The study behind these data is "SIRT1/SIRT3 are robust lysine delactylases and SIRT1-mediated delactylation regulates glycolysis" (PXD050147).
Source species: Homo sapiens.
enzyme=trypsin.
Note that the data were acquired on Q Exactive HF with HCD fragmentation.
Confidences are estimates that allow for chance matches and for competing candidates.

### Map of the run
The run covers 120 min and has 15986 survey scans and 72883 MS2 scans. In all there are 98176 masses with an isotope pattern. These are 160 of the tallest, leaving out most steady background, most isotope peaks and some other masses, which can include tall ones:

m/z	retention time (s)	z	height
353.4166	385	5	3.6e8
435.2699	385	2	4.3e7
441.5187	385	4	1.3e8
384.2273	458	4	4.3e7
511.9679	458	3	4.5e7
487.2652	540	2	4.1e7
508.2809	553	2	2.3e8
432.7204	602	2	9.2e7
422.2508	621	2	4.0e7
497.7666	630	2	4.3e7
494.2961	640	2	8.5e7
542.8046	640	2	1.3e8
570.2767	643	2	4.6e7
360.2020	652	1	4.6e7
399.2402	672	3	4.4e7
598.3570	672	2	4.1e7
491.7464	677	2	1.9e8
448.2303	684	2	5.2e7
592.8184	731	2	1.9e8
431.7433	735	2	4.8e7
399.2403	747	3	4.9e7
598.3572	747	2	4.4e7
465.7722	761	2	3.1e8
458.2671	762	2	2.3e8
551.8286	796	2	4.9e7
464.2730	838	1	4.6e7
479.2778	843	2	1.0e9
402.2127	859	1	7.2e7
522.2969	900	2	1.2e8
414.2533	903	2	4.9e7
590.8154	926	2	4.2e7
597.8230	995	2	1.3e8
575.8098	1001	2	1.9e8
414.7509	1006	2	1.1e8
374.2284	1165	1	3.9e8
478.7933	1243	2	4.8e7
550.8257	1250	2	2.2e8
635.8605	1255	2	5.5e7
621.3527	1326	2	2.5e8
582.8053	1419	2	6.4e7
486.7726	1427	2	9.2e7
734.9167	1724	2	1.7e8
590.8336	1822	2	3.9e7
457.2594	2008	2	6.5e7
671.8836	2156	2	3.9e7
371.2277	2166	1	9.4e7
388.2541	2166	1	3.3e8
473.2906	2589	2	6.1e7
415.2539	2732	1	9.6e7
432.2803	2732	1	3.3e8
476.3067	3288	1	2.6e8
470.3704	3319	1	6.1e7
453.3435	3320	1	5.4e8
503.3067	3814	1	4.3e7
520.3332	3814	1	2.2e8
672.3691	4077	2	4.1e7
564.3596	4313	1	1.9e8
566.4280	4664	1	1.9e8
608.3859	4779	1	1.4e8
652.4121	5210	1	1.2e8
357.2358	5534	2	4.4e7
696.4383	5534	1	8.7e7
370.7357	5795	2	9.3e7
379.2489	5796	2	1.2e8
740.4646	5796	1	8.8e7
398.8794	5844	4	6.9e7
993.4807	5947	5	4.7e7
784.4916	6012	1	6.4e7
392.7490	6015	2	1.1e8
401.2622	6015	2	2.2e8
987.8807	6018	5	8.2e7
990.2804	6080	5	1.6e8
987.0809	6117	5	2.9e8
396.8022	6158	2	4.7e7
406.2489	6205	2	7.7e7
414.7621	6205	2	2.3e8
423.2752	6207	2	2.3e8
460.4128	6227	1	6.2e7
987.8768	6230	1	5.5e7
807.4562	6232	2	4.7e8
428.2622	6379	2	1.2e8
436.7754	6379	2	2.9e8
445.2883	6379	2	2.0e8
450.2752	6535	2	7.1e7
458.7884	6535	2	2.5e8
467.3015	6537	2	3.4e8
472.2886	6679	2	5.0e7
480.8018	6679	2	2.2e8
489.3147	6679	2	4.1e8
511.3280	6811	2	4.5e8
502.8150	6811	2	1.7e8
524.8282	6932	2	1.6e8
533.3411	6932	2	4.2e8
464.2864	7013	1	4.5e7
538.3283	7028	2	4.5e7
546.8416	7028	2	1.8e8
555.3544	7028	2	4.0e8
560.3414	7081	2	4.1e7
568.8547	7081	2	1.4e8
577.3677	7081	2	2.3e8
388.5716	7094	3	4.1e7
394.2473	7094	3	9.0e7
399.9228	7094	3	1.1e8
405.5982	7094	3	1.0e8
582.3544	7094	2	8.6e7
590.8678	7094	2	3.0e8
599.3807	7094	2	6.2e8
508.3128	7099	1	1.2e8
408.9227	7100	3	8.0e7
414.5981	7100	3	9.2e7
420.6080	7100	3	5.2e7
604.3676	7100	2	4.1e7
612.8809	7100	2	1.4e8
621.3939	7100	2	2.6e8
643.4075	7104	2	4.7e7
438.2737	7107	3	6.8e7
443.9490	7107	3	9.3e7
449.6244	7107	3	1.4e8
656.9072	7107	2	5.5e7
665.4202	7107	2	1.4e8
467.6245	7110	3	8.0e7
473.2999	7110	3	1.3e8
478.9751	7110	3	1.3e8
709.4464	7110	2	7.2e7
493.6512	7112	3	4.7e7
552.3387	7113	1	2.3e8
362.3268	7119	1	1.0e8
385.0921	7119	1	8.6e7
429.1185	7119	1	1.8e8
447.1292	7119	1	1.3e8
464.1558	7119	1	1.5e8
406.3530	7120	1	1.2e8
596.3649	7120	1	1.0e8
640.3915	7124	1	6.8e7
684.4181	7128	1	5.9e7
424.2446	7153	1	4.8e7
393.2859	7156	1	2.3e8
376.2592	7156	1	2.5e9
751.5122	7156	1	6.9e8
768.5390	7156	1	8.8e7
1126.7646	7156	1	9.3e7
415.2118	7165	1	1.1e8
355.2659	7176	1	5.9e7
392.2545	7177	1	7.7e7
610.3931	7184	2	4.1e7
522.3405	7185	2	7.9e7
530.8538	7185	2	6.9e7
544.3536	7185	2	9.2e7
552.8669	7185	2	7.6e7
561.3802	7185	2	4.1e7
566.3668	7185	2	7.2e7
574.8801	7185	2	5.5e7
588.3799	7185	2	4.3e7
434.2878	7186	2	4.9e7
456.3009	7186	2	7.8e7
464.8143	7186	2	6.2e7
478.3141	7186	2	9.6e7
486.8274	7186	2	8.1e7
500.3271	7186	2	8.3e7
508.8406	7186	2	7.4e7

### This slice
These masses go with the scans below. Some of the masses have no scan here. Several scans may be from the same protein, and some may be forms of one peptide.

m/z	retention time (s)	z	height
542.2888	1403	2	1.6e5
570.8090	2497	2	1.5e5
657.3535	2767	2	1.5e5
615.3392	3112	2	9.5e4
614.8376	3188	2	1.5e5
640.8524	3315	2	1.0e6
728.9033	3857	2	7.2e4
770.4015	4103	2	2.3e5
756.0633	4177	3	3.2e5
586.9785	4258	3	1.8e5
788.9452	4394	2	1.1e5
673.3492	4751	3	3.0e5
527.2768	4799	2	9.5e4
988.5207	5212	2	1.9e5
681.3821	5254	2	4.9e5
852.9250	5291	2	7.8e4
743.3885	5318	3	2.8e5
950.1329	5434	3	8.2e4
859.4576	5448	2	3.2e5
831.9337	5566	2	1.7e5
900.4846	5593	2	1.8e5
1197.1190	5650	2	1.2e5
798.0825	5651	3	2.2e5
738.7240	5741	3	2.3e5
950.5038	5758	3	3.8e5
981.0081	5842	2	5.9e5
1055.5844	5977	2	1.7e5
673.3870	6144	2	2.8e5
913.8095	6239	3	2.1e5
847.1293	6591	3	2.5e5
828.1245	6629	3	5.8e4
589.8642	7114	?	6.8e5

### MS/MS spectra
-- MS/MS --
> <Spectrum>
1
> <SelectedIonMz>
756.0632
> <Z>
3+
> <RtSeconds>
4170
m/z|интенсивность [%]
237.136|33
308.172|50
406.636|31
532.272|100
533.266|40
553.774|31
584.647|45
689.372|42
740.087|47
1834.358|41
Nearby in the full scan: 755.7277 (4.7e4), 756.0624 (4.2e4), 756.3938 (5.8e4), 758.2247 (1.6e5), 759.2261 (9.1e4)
Rank 1: VHAPGLNLSGVGGK(+72.02)M(+15.99)QVGGDGVK via the M+1 peak
Estimated confidence: about even, 40%
Could also be: other (about even, 60%)
Source protein: Neuroblast differentiation-associated protein AHNAK (AHNAK, Q09666), if the peptide is right
Fragment annotation: 237.136 b2, 308.172 b3, 532.272 y6, 553.774 y10(2+), 689.372 b7

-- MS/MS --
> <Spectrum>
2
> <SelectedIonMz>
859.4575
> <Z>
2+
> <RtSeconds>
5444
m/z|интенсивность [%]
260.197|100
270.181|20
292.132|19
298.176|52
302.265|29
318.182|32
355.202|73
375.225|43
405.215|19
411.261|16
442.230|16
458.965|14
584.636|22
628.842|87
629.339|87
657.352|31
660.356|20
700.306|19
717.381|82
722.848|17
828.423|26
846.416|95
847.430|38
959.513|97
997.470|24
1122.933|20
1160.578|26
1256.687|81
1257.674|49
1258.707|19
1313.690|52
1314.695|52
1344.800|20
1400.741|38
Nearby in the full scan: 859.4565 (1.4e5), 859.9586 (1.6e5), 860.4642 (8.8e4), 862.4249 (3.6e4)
Rank 1: IGFSGPK(+72.02)LEGGEVDLK
Estimated confidence: more likely than not, 75%
Could also be: other (less likely, 25%)
Source protein: Neuroblast differentiation-associated protein AHNAK (AHNAK, Q09666), if the peptide is right
Fragment annotation: 260.197 y2, 270.181 internal-PK(+72.02)-CO, 292.132 internal-GFS, 298.176 internal-PK(+72.02), 318.182 b3, 355.202 internal-GPK(+72.02), 375.225 y3, 405.215 b4, 411.261 internal-PK(+72.02)L, 442.230 internal-SGPK(+72.02), 628.842 y11(2+), 629.339 y11(2+) iso1, 657.352 y12(2+), 660.356 y6, 717.381 y7, 828.423 y8-H2O, 846.416 y8, 959.513 y9, 1256.687 y11, 1313.690 y12, 1314.695 y12 iso1, 1400.741 y13

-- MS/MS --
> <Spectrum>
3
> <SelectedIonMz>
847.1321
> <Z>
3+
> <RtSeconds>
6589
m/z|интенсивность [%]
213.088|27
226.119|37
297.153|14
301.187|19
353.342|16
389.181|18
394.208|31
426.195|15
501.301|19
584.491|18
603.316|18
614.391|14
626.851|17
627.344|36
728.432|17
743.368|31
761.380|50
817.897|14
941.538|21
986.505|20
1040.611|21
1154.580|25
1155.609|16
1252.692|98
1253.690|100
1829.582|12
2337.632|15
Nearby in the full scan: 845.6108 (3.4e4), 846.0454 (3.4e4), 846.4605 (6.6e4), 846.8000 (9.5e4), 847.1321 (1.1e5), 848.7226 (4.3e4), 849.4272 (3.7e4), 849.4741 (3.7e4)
Rank 1: TPSFGISAPQVSIPDVNVNLK(+72.02)GPK via the M+2 peak
Estimated confidence: about even, 40%
Could also be: other (about even, 60%)
Source protein: Neuroblast differentiation-associated protein AHNAK (AHNAK, Q09666), if the peptide is right
Fragment annotation: 213.088 internal-PD, 226.119 internal-PQ, 301.187 y3, 389.181 internal-PSFG, 501.301 y4, 603.316 b6, 614.391 y5, 626.851 y11(2+), 728.432 y6, 743.368 b8-H2O, 761.380 b8, 941.538 y8, 986.505 b10, 1040.611 y9, 1154.580 b12-H2O, 1252.692 y11, 1253.690 y11 iso1

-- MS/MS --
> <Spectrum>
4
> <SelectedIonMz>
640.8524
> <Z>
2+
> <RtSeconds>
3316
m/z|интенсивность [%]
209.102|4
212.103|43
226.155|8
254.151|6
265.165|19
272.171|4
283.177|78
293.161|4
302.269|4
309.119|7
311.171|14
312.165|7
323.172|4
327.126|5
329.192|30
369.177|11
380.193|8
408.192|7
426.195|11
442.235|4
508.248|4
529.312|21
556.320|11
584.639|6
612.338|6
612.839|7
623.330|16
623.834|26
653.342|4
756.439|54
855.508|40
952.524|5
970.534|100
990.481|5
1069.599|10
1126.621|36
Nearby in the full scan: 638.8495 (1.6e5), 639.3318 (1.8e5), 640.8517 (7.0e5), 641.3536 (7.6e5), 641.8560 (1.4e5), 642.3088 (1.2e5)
Rank 1: GPGVDVNLK(+72.02)GPR
Estimated confidence: more likely than not, 75%
Could also be: other (less likely, 25%)
Source protein: Neuroblast differentiation-associated protein AHNAK (AHNAK, Q09666), if the peptide is right
Fragment annotation: 212.103 b3, 254.151 internal-PGV, 272.171 y2, 283.177 a4, 293.161 b4-H2O, 311.171 b4, 312.165 y3-NH3, 329.192 y3, 369.177 internal-PGVD, 408.192 b5-H2O, 426.195 b5, 529.312 y4, 612.338 y11(2+), 612.839 y11(2+) iso1, 756.439 y6, 855.508 y7, 952.524 b9, 970.534 y8, 1069.599 y9, 1126.621 y10

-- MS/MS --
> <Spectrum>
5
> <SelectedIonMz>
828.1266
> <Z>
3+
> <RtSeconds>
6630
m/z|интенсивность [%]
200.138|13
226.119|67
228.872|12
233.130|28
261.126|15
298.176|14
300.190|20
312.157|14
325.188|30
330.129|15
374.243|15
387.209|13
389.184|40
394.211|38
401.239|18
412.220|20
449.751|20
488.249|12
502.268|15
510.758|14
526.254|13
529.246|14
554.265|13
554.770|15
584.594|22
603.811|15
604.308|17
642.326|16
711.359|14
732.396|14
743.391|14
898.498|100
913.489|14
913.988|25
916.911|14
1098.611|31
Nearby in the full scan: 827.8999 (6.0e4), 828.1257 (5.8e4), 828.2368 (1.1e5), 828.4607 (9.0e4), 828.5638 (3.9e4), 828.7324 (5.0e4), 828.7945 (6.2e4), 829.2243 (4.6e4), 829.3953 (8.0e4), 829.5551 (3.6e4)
Rank 1: VK(+72.02)TPSFGISAPQVSIPDVNVNLK
Estimated confidence: about even, 40%
Could also be: other (about even, 60%)
Source protein: Neuroblast differentiation-associated protein AHNAK (AHNAK, Q09666), if the peptide is right
Fragment annotation: 298.176 internal-SIP, 300.190 b2, 312.157 internal-PDV, 325.188 internal-PQV, 374.243 y3, 389.184 internal-PSFG, 401.239 b3, 412.220 internal-PQVS, 449.751 y8(2+), 502.268 internal-PSFGI, 732.396 b6, 898.498 y8, 1098.611 y10

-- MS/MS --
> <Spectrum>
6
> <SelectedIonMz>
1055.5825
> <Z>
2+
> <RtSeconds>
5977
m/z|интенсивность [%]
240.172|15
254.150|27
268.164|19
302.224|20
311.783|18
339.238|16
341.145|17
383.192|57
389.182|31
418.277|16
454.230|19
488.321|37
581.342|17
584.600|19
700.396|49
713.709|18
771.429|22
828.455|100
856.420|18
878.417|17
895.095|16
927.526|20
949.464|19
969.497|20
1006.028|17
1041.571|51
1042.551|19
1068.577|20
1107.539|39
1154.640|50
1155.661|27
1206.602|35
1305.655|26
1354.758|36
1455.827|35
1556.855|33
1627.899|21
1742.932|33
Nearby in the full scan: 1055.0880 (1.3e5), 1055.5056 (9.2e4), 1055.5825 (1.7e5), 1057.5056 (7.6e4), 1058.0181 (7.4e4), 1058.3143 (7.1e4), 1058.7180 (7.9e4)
Rank 1: VPGIDATTK(+72.02)LNVGAPDVTLR via the M+1 peak
Estimated confidence: highly likely, 90%
Source protein: Neuroblast differentiation-associated protein AHNAK (AHNAK, Q09666)
Fragment annotation: 254.150 b3, 268.164 internal-PGI, 341.145 internal-GAPD, 383.192 internal-PGID, 454.230 internal-PGIDA, 488.321 y4, 700.396 y6, 771.429 y7, 828.455 y8, 927.526 y9, 1041.571 y10, 1068.577 b10, 1154.640 y11, 1354.758 y12, 1455.827 y13, 1556.855 y14, 1627.899 y15, 1742.932 y16

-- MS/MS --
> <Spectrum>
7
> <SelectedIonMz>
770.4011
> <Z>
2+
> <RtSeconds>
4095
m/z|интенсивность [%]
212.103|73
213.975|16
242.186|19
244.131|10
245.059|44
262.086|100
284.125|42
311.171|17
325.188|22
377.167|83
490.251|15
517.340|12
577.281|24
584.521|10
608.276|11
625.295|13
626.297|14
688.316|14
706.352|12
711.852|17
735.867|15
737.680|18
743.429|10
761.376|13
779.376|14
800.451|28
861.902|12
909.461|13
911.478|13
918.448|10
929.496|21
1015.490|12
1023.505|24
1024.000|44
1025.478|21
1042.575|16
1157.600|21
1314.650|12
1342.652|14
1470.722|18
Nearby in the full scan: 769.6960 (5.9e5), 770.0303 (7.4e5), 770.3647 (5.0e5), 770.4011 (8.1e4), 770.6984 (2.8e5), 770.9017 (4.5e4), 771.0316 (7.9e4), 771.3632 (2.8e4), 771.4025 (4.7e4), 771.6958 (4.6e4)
Rank 1: GPEVDIEGPEGK(+72.02)LK
Estimated confidence: about even, 60%
Could also be: GPEVDIEGPEGKLK(+72.02) (less likely, 15%); other (less likely, 25%)
Too few site-determining ions to place the modification firmly.
Source protein: Neuroblast differentiation-associated protein AHNAK (AHNAK, Q09666), if the peptide is right
Fragment annotation, assuming the first: 242.186 y2-H2O, 284.125 b3, 517.340 y4, 743.429 y6, 800.451 y7, 911.478 y8-H2O, 929.496 y8, 1042.575 y9, 1157.600 y10

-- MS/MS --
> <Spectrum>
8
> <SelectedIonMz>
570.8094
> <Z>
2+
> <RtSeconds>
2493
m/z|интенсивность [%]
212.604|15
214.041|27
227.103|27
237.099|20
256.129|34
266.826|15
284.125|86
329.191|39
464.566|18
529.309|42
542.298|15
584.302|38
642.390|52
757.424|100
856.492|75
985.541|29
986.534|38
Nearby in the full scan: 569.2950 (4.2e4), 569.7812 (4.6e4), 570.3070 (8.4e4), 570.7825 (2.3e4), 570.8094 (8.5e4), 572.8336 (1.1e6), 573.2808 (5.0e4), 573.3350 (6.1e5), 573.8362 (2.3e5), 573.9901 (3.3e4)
Rank 1: GPEVDLK(+72.02)GPR via the M+1 peak
Estimated confidence: highly likely, 90%
Source protein: Neuroblast differentiation-associated protein AHNAK (AHNAK, Q09666)
Fragment annotation: 227.103 internal-PE, 256.129 a3, 284.125 b3, 329.191 y3, 529.309 y4, 642.390 y5, 757.424 y6, 856.492 y7, 985.541 y8

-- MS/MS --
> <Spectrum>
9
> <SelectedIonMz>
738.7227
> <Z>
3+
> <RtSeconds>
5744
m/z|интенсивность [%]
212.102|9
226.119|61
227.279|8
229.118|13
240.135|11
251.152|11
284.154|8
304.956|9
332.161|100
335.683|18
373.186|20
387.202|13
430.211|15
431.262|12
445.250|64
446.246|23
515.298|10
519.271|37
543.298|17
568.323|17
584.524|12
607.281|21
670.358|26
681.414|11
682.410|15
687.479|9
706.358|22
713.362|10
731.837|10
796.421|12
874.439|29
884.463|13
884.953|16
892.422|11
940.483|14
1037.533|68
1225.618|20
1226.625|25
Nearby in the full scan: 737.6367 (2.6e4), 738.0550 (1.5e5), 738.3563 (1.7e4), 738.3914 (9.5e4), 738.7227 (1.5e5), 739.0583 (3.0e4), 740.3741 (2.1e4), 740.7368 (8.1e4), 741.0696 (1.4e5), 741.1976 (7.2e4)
Rank 1: MK(+72.02)LPQFGISTPGSDLHVNAK via the M+2 peak
Estimated confidence: highly likely, 90%
Source protein: Neuroblast differentiation-associated protein AHNAK (AHNAK, Q09666)
Fragment annotation: 226.119 internal-PQ, 229.118 internal-DL, 251.152 internal-LH, 332.161 b2, 335.683 b5(2+), 373.186 internal-PQF, 430.211 internal-PQFG, 431.262 y4, 445.250 b3, 519.271 y10(2+), 568.323 y5, 607.281 internal-PGSDLH, 670.358 b5, 681.414 y6, 796.421 y7, 874.439 b7, 884.463 y17(2+), 940.483 y9, 1037.533 y10, 1225.618 y12, 1226.625 y12 iso1

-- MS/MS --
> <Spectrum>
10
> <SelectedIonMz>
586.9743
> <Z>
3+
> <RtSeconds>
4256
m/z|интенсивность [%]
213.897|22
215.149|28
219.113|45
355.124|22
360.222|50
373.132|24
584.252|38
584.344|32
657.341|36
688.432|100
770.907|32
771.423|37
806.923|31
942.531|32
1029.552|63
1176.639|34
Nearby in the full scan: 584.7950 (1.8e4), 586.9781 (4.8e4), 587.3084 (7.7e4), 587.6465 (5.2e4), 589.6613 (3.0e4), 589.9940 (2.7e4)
Rank 1: FAGGLHFSGPK(+72.02)VEGGVK
Estimated confidence: less likely, 25%
Could also be: other (more likely than not, 75%)
Source protein: Neuroblast differentiation-associated protein AHNAK (AHNAK, Q09666), if the peptide is right
Fragment annotation: 219.113 b2, 360.222 y4, 657.341 y12(2+), 770.907 y15(2+), 771.423 y7-NH3, 806.923 b16(2+), 942.531 y9, 1029.552 y10, 1176.639 y11

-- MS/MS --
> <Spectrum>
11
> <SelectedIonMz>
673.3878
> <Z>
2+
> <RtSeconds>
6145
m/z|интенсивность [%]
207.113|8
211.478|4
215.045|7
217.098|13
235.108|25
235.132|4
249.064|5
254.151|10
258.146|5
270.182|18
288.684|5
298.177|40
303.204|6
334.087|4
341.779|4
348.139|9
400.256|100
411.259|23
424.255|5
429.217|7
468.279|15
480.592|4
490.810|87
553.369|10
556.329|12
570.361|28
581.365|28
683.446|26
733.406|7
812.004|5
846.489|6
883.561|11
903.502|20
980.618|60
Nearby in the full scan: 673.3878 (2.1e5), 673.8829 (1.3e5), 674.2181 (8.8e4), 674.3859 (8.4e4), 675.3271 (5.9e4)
Rank 1: FSMPK(+72.02)IGIPGVK
Estimated confidence: highly likely, 90%
Source protein: Neuroblast differentiation-associated protein AHNAK (AHNAK, Q09666)
Fragment annotation: 207.113 a2, 217.098 b2-H2O, 235.108 b2, 254.151 internal-PGV, 270.182 internal-PK(+72.02)-CO, 298.177 internal-PK(+72.02), 303.204 y3, 348.139 b3-H2O, 400.256 y4, 411.259 internal-PK(+72.02)I, 429.217 internal-MPK(+72.02), 468.279 internal-PK(+72.02)IG, 490.810 y9(2+), 556.329 y10(2+), 570.361 y6, 581.365 internal-PK(+72.02)IGI, 683.446 y7, 883.561 y8, 980.618 y9

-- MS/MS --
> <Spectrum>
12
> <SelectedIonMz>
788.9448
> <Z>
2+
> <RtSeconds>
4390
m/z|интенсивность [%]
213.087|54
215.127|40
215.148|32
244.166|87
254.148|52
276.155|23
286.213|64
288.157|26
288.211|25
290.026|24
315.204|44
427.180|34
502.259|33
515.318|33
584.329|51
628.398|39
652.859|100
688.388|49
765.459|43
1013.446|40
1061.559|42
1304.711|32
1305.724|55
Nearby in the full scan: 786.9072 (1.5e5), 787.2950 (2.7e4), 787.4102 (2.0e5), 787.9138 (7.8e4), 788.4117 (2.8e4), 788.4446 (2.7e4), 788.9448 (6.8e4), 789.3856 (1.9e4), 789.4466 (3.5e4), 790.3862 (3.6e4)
Rank 1: VTAPDVDLHLK(+72.02)APK via the M+1 peak
Estimated confidence: highly likely, 85%
Could also be: other (less likely, 15%)
Source protein: Neuroblast differentiation-associated protein AHNAK (AHNAK, Q09666)
Fragment annotation: 213.087 internal-PD, 244.166 y2, 254.148 b3-H2O, 315.204 y3, 427.180 internal-PDVD, 515.318 y4, 628.398 y5, 652.859 y11(2+), 688.388 y12(2+), 765.459 y6, 1061.559 b10, 1304.711 y11, 1305.724 y11 iso1

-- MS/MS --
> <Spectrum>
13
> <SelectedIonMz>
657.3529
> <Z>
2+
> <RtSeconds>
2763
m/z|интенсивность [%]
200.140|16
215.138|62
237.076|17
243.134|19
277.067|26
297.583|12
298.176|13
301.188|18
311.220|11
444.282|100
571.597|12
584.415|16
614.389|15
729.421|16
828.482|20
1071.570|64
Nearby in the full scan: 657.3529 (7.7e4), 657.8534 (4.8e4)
Rank 1: LEGGEVDLK(+72.02)GPK
Estimated confidence: about even, 40%
Could also be: other (about even, 60%)
Source protein: Neuroblast differentiation-associated protein AHNAK (AHNAK, Q09666), if the peptide is right
Fragment annotation: 215.138 a2, 243.134 b2, 301.188 y3, 614.389 y5, 729.421 y6, 828.482 y7, 1071.570 y10

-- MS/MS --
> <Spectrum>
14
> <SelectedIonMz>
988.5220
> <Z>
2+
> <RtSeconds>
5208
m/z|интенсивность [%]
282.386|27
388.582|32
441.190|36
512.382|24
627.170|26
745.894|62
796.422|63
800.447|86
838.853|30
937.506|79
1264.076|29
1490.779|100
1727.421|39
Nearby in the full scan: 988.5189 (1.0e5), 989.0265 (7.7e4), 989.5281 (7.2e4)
Rank 1: VGIDTPDIDIHGPEGK(+72.02)LK
Estimated confidence: less likely, 30%
Could also be: other (more likely than not, 70%)
Source protein: Neuroblast differentiation-associated protein AHNAK (AHNAK, Q09666), if the peptide is right
Fragment annotation: 745.894 y13(2+), 796.422 y14(2+), 800.447 y7, 937.506 y8, 1490.779 y13

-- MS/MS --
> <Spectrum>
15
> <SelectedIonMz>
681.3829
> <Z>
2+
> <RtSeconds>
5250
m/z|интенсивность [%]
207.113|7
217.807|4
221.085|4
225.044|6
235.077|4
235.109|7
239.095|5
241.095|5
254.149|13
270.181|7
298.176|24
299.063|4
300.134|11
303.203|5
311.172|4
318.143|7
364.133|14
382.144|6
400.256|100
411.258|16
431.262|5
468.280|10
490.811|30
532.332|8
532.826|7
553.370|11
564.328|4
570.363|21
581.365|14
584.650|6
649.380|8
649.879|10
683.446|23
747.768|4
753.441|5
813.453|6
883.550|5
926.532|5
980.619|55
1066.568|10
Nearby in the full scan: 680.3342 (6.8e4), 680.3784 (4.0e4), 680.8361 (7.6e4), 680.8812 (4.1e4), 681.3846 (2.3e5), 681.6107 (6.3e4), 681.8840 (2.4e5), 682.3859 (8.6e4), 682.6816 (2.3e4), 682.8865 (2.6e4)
Relative to scan 11, the neutral mass is about 15.99 Da heavier. Shared peaks include that scan's b2, y3, y4, y6, y7, y9 and y9(2+). Shifted by that mass, divided by the ion's charge: scan 11's y10(2+) to 564.328.
Rank 1: FSM(+15.99)PK(+72.02)IGIPGVK
Estimated confidence: more likely than not, 75%
Could also be: other (less likely, 25%)
Source protein: Neuroblast differentiation-associated protein AHNAK (AHNAK, Q09666), if the peptide is right
Fragment annotation: 207.113 a2, 235.077 internal-SM(+15.99), 235.109 b2, 254.149 internal-PGV, 270.181 internal-PK(+72.02)-CO, 298.176 internal-PK(+72.02), 303.203 y3, 318.143 b3-CH4SO, 364.133 b3-H2O, 382.144 b3, 400.256 y4, 411.258 internal-PK(+72.02)I, 468.280 internal-PK(+72.02)IG, 490.811 y9(2+), 532.332 y10-CH4SO(2+), 564.328 y10(2+), 570.363 y6, 581.365 internal-PK(+72.02)IGI, 649.380 parent-CH4SO(2+), 649.879 parent-CH4SO(2+) iso1, 683.446 y7, 980.619 y9

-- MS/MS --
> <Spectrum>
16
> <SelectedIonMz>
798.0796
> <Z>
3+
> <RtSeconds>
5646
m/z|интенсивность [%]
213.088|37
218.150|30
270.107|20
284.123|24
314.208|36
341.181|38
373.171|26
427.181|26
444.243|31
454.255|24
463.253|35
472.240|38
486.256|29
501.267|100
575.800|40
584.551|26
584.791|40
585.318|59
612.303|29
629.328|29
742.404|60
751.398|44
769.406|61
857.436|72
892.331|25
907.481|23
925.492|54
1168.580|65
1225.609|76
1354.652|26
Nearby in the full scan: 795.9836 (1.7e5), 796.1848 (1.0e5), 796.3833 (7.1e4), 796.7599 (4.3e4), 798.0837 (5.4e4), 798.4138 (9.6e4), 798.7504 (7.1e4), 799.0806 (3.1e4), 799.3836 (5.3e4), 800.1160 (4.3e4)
Rank 1: IK(+72.02)GDVPSVGLEGPDVDLQGPEAK
Estimated confidence: more likely than not, 75%
Could also be: other (less likely, 25%)
Source protein: Neuroblast differentiation-associated protein AHNAK (AHNAK, Q09666), if the peptide is right
Fragment annotation: 213.088 internal-PD, 218.150 y2, 270.107 internal-GPD, 284.123 internal-EGP, 314.208 b2, 341.181 internal-PSVG, 373.171 internal-K(+72.02)GD, 427.181 internal-PDVD, 444.243 y4, 454.255 b9-H2O(2+), 463.253 b9(2+), 472.240 internal-K(+72.02)GDV, 486.256 b4, 501.267 y5, 575.800 b11-NH3(2+), 584.791 y11(2+), 585.318 b5, 612.303 y6-NH3, 629.328 y6, 742.404 y7, 751.398 b7-H2O, 769.406 b7, 857.436 y8, 907.481 b9-H2O, 925.492 b9, 1168.580 y11, 1225.609 y12, 1354.652 y13

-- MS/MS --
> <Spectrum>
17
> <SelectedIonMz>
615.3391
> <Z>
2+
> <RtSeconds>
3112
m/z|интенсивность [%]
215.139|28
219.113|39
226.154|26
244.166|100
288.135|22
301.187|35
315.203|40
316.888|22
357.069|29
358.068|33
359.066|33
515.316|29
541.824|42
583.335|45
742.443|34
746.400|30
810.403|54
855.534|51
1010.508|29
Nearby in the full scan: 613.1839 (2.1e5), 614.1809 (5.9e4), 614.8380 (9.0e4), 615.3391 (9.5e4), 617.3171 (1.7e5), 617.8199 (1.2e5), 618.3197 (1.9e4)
Rank 1: M(+15.99)PEINIK(+72.02)APK via the M+1 peak
Estimated confidence: highly likely, 90%
Source protein: Neuroblast differentiation-associated protein AHNAK (AHNAK, Q09666)
Fragment annotation: 226.154 y2-H2O, 244.166 y2, 315.203 y3, 515.316 y4, 742.443 y6, 855.534 y7

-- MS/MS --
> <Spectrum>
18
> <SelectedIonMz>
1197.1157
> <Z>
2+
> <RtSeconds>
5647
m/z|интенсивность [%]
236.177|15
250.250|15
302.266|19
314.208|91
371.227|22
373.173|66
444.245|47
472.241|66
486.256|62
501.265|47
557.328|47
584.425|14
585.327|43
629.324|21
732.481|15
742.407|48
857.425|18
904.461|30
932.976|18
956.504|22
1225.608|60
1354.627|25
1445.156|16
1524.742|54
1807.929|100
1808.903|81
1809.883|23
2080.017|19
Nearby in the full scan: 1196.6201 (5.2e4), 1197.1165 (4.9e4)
Rank 1: IK(+72.02)GDVPSVGLEGPDVDLQGPEAK via the M+1 peak
Estimated confidence: highly likely, 90%
Source protein: Neuroblast differentiation-associated protein AHNAK (AHNAK, Q09666)
Fragment annotation: 314.208 b2, 371.227 b3, 373.173 internal-K(+72.02)GD, 444.245 y4, 472.241 internal-K(+72.02)GDV, 486.256 b4, 501.265 y5, 557.328 a5, 585.327 b5, 629.324 y6, 742.407 y7, 857.425 y8, 904.461 y18(2+), 956.504 y9, 1225.608 y12, 1354.627 y13, 1524.742 y15, 1807.929 y18

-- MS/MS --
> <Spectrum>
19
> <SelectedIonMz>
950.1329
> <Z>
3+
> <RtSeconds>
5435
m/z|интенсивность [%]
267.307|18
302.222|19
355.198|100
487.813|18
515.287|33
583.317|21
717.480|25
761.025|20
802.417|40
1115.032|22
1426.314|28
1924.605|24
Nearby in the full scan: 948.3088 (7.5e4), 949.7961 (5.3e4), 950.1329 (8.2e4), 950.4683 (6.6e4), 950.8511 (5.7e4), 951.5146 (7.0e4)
Rank 1: GPK(+72.02)VEAPSLDVHM(+15.99)DSPDINIEGPDVK via the M+1 peak
Estimated confidence: about even, 40%
Could also be: other (about even, 60%)
Source protein: Neuroblast differentiation-associated protein AHNAK (AHNAK, Q09666), if the peptide is right
Fragment annotation: 355.198 b3, 515.287 y5, 583.317 b5

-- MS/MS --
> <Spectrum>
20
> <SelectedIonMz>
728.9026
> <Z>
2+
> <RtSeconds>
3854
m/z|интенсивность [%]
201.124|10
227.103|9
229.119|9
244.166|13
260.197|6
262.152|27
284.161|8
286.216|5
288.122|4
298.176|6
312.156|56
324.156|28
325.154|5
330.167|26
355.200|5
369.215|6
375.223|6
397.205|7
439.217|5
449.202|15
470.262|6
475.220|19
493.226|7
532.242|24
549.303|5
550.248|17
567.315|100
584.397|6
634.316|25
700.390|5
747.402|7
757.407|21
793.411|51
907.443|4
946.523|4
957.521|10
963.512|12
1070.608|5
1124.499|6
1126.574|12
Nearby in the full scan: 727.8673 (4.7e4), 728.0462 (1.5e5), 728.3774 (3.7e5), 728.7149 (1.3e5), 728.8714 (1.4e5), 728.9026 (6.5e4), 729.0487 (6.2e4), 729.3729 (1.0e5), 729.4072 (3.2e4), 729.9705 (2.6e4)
Rank 1: VEGTLK(+72.02)GPEVDLK
Estimated confidence: about even, 40%
Could also be: other (about even, 60%)
Source protein: Neuroblast differentiation-associated protein AHNAK (AHNAK, Q09666), if the peptide is right
Fragment annotation: 201.124 a2, 229.119 b2, 260.197 y2, 375.223 y3, 470.262 y8-H2O(2+), 700.390 b6, 757.407 b7, 957.521 y8, 1070.608 y9

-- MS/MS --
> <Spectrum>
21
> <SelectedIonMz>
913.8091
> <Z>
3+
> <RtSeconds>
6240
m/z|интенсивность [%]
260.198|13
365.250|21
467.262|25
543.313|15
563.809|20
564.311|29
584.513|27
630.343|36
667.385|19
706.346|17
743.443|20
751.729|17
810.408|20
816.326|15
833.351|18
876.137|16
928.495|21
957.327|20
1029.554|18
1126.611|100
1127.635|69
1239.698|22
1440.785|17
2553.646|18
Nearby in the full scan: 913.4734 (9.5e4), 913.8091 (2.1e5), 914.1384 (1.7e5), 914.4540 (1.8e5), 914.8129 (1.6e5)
Rank 1: SSGC(+57.02)DVNLPGVNVK(+72.02)LPTGQISGPEIK via the M+1 peak
Estimated confidence: about even, 40%
Could also be: other (about even, 60%)
Source protein: Neuroblast differentiation-associated protein AHNAK (AHNAK, Q09666), if the peptide is right
Fragment annotation: 260.198 y2, 467.262 internal-PGVNV, 543.313 y5, 563.809 y11(2+), 564.311 y11(2+) iso1, 630.343 y6, 743.443 y7, 816.326 b8-NH3, 833.351 b8, 928.495 y9, 1029.554 y10, 1126.611 y11, 1239.698 y12

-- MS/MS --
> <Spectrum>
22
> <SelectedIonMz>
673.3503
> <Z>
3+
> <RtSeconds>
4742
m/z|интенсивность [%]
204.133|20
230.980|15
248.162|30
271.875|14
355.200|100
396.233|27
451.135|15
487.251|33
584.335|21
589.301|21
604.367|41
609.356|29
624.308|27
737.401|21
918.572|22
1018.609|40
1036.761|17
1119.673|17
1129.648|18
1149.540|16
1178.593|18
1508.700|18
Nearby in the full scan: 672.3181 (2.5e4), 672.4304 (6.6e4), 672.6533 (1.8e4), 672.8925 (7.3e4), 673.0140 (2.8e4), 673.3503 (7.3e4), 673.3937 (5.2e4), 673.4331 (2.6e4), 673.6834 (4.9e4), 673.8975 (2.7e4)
Rank 1: GPK(+72.02)VGIDTPDIDIHGPEGK via the M+1 peak
Estimated confidence: about even, 40%
Could also be: other (about even, 60%)
Source protein: Neuroblast differentiation-associated protein AHNAK (AHNAK, Q09666), if the peptide is right
Fragment annotation: 204.133 y2, 355.200 b3, 487.251 y5, 589.301 y11(2+), 624.308 y6, 737.401 y7

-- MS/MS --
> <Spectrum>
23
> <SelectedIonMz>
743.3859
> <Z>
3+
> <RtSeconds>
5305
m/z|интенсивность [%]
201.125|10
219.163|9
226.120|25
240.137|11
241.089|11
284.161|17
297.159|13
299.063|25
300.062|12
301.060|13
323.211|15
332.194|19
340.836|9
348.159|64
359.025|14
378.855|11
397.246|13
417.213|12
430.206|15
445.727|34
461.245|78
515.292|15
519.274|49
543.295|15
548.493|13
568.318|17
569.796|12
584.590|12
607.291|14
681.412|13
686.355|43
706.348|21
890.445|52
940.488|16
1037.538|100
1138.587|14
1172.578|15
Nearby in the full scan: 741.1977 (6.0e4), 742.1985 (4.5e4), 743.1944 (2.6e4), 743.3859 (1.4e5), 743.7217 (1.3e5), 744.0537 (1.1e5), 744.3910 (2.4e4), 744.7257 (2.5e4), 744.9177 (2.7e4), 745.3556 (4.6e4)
Rank 1: M(+15.99)K(+72.02)LPQFGISTPGSDLHVNAK
Estimated confidence: more likely than not, 75%
Could also be: other (less likely, 25%)
Source protein: Neuroblast differentiation-associated protein AHNAK (AHNAK, Q09666), if the peptide is right
Fragment annotation: 201.125 y2-NH3, 226.120 internal-PQ, 284.161 b2-CH4SO, 332.194 y3, 348.159 b2, 397.246 b3-CH4SO, 417.213 b6(2+), 430.206 internal-PQFG, 445.727 b7(2+), 461.245 b3, 519.274 y10(2+), 543.295 internal-PQFGI, 568.318 y5, 569.796 y11(2+), 681.412 y6, 686.355 b5, 890.445 b7, 940.488 y9, 1037.538 y10, 1138.587 y11

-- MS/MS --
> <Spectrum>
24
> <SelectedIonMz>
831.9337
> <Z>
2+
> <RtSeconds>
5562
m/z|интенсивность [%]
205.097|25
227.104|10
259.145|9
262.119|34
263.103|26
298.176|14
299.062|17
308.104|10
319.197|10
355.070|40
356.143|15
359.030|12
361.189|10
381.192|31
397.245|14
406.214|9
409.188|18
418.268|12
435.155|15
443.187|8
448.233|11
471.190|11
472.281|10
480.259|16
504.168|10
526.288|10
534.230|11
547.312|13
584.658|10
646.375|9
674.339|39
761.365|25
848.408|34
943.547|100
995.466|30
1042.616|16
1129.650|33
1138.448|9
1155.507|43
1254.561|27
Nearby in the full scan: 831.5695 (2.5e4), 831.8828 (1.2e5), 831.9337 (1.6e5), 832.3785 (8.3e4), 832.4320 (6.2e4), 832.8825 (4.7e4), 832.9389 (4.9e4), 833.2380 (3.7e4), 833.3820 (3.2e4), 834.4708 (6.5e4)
Rank 1: GDFDVSVPK(+72.02)VEGTLK
Estimated confidence: more likely than not, 75%
Could also be: other (less likely, 25%)
Source protein: Neuroblast differentiation-associated protein AHNAK (AHNAK, Q09666), if the peptide is right
Fragment annotation: 397.245 internal-VPK(+72.02), 418.268 y4, 435.155 b4, 472.281 y8(2+), 526.288 internal-PK(+72.02)VE, 547.312 y5, 646.375 y6, 943.547 y8, 1042.616 y9, 1129.650 y10

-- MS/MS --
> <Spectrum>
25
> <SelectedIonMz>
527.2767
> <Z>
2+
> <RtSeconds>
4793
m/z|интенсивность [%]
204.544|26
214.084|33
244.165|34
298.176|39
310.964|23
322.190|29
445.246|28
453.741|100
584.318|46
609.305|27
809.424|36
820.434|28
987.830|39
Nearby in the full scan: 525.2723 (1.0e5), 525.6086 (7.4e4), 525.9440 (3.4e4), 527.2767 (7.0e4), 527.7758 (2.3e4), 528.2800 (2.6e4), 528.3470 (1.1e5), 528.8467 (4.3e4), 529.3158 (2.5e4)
Rank 1: FPK(+72.02)FSMPK
Estimated confidence: highly likely, 90%
Source protein: Neuroblast differentiation-associated protein AHNAK (AHNAK, Q09666)
Fragment annotation: 244.165 y2, 298.176 internal-PK(+72.02), 445.246 b3, 453.741 y7(2+), 609.305 y5, 809.424 y6

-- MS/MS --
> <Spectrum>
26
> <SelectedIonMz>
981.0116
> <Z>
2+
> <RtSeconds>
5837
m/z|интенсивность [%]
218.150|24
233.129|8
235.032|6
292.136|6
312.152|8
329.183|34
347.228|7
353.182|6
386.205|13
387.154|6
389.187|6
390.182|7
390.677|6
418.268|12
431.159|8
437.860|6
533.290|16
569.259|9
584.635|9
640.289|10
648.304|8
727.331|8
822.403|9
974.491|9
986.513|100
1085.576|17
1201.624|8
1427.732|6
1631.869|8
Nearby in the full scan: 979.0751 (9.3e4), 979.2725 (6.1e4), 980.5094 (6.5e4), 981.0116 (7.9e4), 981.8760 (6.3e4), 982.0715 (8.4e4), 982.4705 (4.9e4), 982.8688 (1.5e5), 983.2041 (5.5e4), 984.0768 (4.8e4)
Rank 1: K(+72.02)QGFDLNVPGGEIDASLK via the M+1 peak
Estimated confidence: about even, 40%
Could also be: other (about even, 60%)
Source protein: Neuroblast differentiation-associated protein AHNAK (AHNAK, Q09666), if the peptide is right
Fragment annotation: 312.152 b2-NH3, 329.183 b2, 347.228 y3, 386.205 b3, 418.268 y4, 533.290 y5, 569.259 internal-PGGEID, 648.304 b5, 974.491 b8, 986.513 y10, 1085.576 y11, 1427.732 b13

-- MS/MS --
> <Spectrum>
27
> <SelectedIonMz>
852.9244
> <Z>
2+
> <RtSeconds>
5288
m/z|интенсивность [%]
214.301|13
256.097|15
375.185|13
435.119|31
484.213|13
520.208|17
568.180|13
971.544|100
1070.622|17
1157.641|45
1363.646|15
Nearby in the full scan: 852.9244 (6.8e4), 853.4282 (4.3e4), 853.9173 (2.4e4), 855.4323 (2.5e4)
Rank 1: GDM(+15.99)DISVPK(+72.02)LEGDLK
Estimated confidence: less likely, 30%
Could also be: GDM(+15.99)DISVPKLEGDLK(+72.02) (less likely, 10%); other (about even, 60%)
Too few site-determining ions to place the modification firmly.
Source protein: Neuroblast differentiation-associated protein AHNAK (AHNAK, Q09666), if the peptide is right
Fragment annotation, assuming the first: 435.119 b4, 971.544 y8, 1070.622 y9, 1157.641 y10

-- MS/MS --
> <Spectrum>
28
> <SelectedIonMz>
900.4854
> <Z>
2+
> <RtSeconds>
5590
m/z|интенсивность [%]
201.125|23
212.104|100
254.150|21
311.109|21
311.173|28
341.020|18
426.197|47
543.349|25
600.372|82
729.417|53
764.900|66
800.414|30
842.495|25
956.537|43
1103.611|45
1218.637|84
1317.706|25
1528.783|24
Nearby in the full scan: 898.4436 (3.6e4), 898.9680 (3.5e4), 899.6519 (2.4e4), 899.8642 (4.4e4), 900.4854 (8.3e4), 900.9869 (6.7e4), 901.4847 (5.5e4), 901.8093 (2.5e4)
Rank 1: ISAPNVDFNLEGPK(+72.02)VK
Estimated confidence: more likely than not, 70%
Could also be: other (less likely, 30%)
Source protein: Neuroblast differentiation-associated protein AHNAK (AHNAK, Q09666), if the peptide is right
Fragment annotation: 201.125 b2, 212.104 internal-PN, 254.150 b3-H2O, 311.173 internal-PNV, 426.197 internal-PNVD, 543.349 y4, 600.372 y5, 729.417 y6, 764.900 y13(2+), 800.414 y14(2+), 842.495 y7, 956.537 y8, 1103.611 y9, 1218.637 y10, 1317.706 y11, 1528.783 y13

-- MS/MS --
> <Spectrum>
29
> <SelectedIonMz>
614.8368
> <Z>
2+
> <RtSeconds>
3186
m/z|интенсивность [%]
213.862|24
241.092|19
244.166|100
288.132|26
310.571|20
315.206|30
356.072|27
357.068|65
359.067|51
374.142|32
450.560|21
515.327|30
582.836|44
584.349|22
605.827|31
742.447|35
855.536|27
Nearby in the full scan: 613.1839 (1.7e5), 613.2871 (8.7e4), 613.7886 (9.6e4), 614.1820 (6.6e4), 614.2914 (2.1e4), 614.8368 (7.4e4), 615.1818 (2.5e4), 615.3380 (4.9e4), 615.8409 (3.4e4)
Rank 1: M(+15.99)PEINIK(+72.02)APK
Estimated confidence: more likely than not, 75%
Could also be: other (less likely, 25%)
Source protein: Neuroblast differentiation-associated protein AHNAK (AHNAK, Q09666), if the peptide is right
Fragment annotation: 244.166 y2, 315.206 y3, 374.142 b3, 515.327 y4, 582.836 parent-CH4SO(2+), 605.827 parent-H2O(2+), 742.447 y6, 855.536 y7

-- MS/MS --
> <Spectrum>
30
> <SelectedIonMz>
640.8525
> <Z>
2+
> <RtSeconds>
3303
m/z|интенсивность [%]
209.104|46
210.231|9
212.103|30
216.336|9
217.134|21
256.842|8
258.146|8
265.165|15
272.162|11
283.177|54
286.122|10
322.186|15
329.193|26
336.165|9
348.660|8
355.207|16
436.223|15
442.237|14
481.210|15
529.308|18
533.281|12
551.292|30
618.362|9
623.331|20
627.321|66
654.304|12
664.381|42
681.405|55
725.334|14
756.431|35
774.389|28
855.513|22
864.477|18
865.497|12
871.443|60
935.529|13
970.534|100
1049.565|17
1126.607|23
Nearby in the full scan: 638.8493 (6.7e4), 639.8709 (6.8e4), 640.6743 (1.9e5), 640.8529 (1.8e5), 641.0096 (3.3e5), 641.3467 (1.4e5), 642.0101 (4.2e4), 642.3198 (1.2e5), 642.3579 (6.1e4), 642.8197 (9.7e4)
Rank 1: GPGVDVNLK(+72.02)GPR
Estimated confidence: highly likely, 90%
Source protein: Neuroblast differentiation-associated protein AHNAK (AHNAK, Q09666)
Fragment annotation: 212.103 b3, 329.193 y3, 529.308 y4, 756.431 y6, 855.513 y7, 970.534 y8, 1126.607 y10

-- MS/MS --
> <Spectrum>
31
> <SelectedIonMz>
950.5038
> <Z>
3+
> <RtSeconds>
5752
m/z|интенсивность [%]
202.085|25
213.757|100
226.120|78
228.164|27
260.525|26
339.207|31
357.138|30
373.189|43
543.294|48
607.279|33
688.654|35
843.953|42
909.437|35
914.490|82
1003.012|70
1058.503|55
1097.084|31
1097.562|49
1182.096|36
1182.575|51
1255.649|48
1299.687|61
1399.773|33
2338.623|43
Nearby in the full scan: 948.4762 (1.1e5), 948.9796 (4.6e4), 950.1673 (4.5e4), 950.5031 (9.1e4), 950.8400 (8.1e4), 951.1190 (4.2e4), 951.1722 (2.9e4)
Rank 1: LPQFGISTPGSDLHVNAK(+72.02)GPQVSGELK via the M+1 peak
Estimated confidence: about even, 40%
Could also be: other (about even, 60%)
Source protein: Neuroblast differentiation-associated protein AHNAK (AHNAK, Q09666), if the peptide is right
Fragment annotation: 339.207 b3, 357.138 internal-PGSD, 373.189 internal-PQF, 543.294 b5, 607.279 internal-PGSDLH, 914.490 y9, 1003.012 y19(2+), 1182.096 y23(2+), 1182.575 b12-H2O, 1255.649 y24(2+), 1299.687 y12

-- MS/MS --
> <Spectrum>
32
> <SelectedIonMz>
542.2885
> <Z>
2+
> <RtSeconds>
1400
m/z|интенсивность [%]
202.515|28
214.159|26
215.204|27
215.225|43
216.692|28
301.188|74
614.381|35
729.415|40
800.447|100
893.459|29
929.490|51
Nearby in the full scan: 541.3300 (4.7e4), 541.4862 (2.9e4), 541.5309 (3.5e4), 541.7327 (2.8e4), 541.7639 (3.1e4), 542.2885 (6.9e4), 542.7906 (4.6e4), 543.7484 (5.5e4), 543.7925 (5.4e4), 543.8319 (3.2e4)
Rank 1: GPEADIK(+72.02)GPK
Estimated confidence: more likely than not, 70%
Could also be: other (less likely, 30%)
Source protein: Neuroblast differentiation-associated protein AHNAK (AHNAK, Q09666), if the peptide is right
Fragment annotation: 301.188 y3, 614.381 y5, 729.415 y6, 800.447 y7, 929.490 y8

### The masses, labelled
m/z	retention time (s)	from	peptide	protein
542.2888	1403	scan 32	GPEADIK(+72.02)GPK (uncertain)	AHNAK, if the peptide is right
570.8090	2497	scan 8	GPEVDLK(+72.02)GPR via the M+1 peak	AHNAK
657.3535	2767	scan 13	LEGGEVDLK(+72.02)GPK (only a guess)	AHNAK, if the peptide is right
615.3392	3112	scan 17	M(+15.99)PEINIK(+72.02)APK via the M+1 peak	AHNAK
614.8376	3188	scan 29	M(+15.99)PEINIK(+72.02)APK (uncertain)	AHNAK, if the peptide is right
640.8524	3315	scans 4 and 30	GPGVDVNLK(+72.02)GPR	AHNAK
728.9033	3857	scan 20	VEGTLK(+72.02)GPEVDLK (only a guess)	AHNAK, if the peptide is right
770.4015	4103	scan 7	GPEVDIEGPEGK(+72.02)LK (uncertain)	AHNAK, if the peptide is right
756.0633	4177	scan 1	VHAPGLNLSGVGGK(+72.02)M(+15.99)QVGGDGVK via the M+1 peak (only a guess)	AHNAK, if the peptide is right
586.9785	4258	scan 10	FAGGLHFSGPK(+72.02)VEGGVK (only a guess)	AHNAK, if the peptide is right
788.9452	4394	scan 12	VTAPDVDLHLK(+72.02)APK via the M+1 peak	AHNAK
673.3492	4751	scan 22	GPK(+72.02)VGIDTPDIDIHGPEGK via the M+1 peak (only a guess)	AHNAK, if the peptide is right
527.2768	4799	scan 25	FPK(+72.02)FSMPK	AHNAK
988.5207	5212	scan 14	VGIDTPDIDIHGPEGK(+72.02)LK (only a guess)	AHNAK, if the peptide is right
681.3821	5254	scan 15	FSM(+15.99)PK(+72.02)IGIPGVK (uncertain)	AHNAK, if the peptide is right
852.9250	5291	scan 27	GDM(+15.99)DISVPK(+72.02)LEGDLK (only a guess)	AHNAK, if the peptide is right
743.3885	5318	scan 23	M(+15.99)K(+72.02)LPQFGISTPGSDLHVNAK (uncertain)	AHNAK, if the peptide is right
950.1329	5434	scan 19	GPK(+72.02)VEAPSLDVHM(+15.99)DSPDINIEGPDVK via the M+1 peak (only a guess)	AHNAK, if the peptide is right
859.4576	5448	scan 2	IGFSGPK(+72.02)LEGGEVDLK (uncertain)	AHNAK, if the peptide is right
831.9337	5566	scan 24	GDFDVSVPK(+72.02)VEGTLK (uncertain)	AHNAK, if the peptide is right
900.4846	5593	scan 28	ISAPNVDFNLEGPK(+72.02)VK (uncertain)	AHNAK, if the peptide is right
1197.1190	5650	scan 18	IK(+72.02)GDVPSVGLEGPDVDLQGPEAK via the M+1 peak	AHNAK
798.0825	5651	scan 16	IK(+72.02)GDVPSVGLEGPDVDLQGPEAK (uncertain)	AHNAK, if the peptide is right
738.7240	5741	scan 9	MK(+72.02)LPQFGISTPGSDLHVNAK via the M+2 peak	AHNAK
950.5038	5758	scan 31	LPQFGISTPGSDLHVNAK(+72.02)GPQVSGELK via the M+1 peak (only a guess)	AHNAK, if the peptide is right
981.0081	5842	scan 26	K(+72.02)QGFDLNVPGGEIDASLK via the M+1 peak (only a guess)	AHNAK, if the peptide is right
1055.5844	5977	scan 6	VPGIDATTK(+72.02)LNVGAPDVTLR via the M+1 peak	AHNAK
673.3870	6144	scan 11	FSMPK(+72.02)IGIPGVK	AHNAK
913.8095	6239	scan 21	SSGC(+57.02)DVNLPGVNVK(+72.02)LPTGQISGPEIK via the M+1 peak (only a guess)	AHNAK, if the peptide is right
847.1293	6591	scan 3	TPSFGISAPQVSIPDVNVNLK(+72.02)GPK via the M+2 peak (only a guess)	AHNAK, if the peptide is right
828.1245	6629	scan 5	VK(+72.02)TPSFGISAPQVSIPDVNVNLK (only a guess)	AHNAK, if the peptide is right
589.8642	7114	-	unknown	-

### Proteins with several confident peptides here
- Scans 6, 8, 9, 11, 12, 17, 18, 25 and 30: 9 peptides of Neuroblast differentiation-associated protein AHNAK (AHNAK, Q09666). These scans cover residues 4839-4848, 4880-4889, 4916-4929, 5208-5230, 5233-5247, 5347-5366, 5406-5425 and 5435-5446 of its 5890 residues. Scans 1, 2, 3, 4, 5, 7, 10, 13, 14, 15, 16, 19, 20, 21, 22, 23, 24, 26, 27, 28, 29, 31 and 32 may belong here too.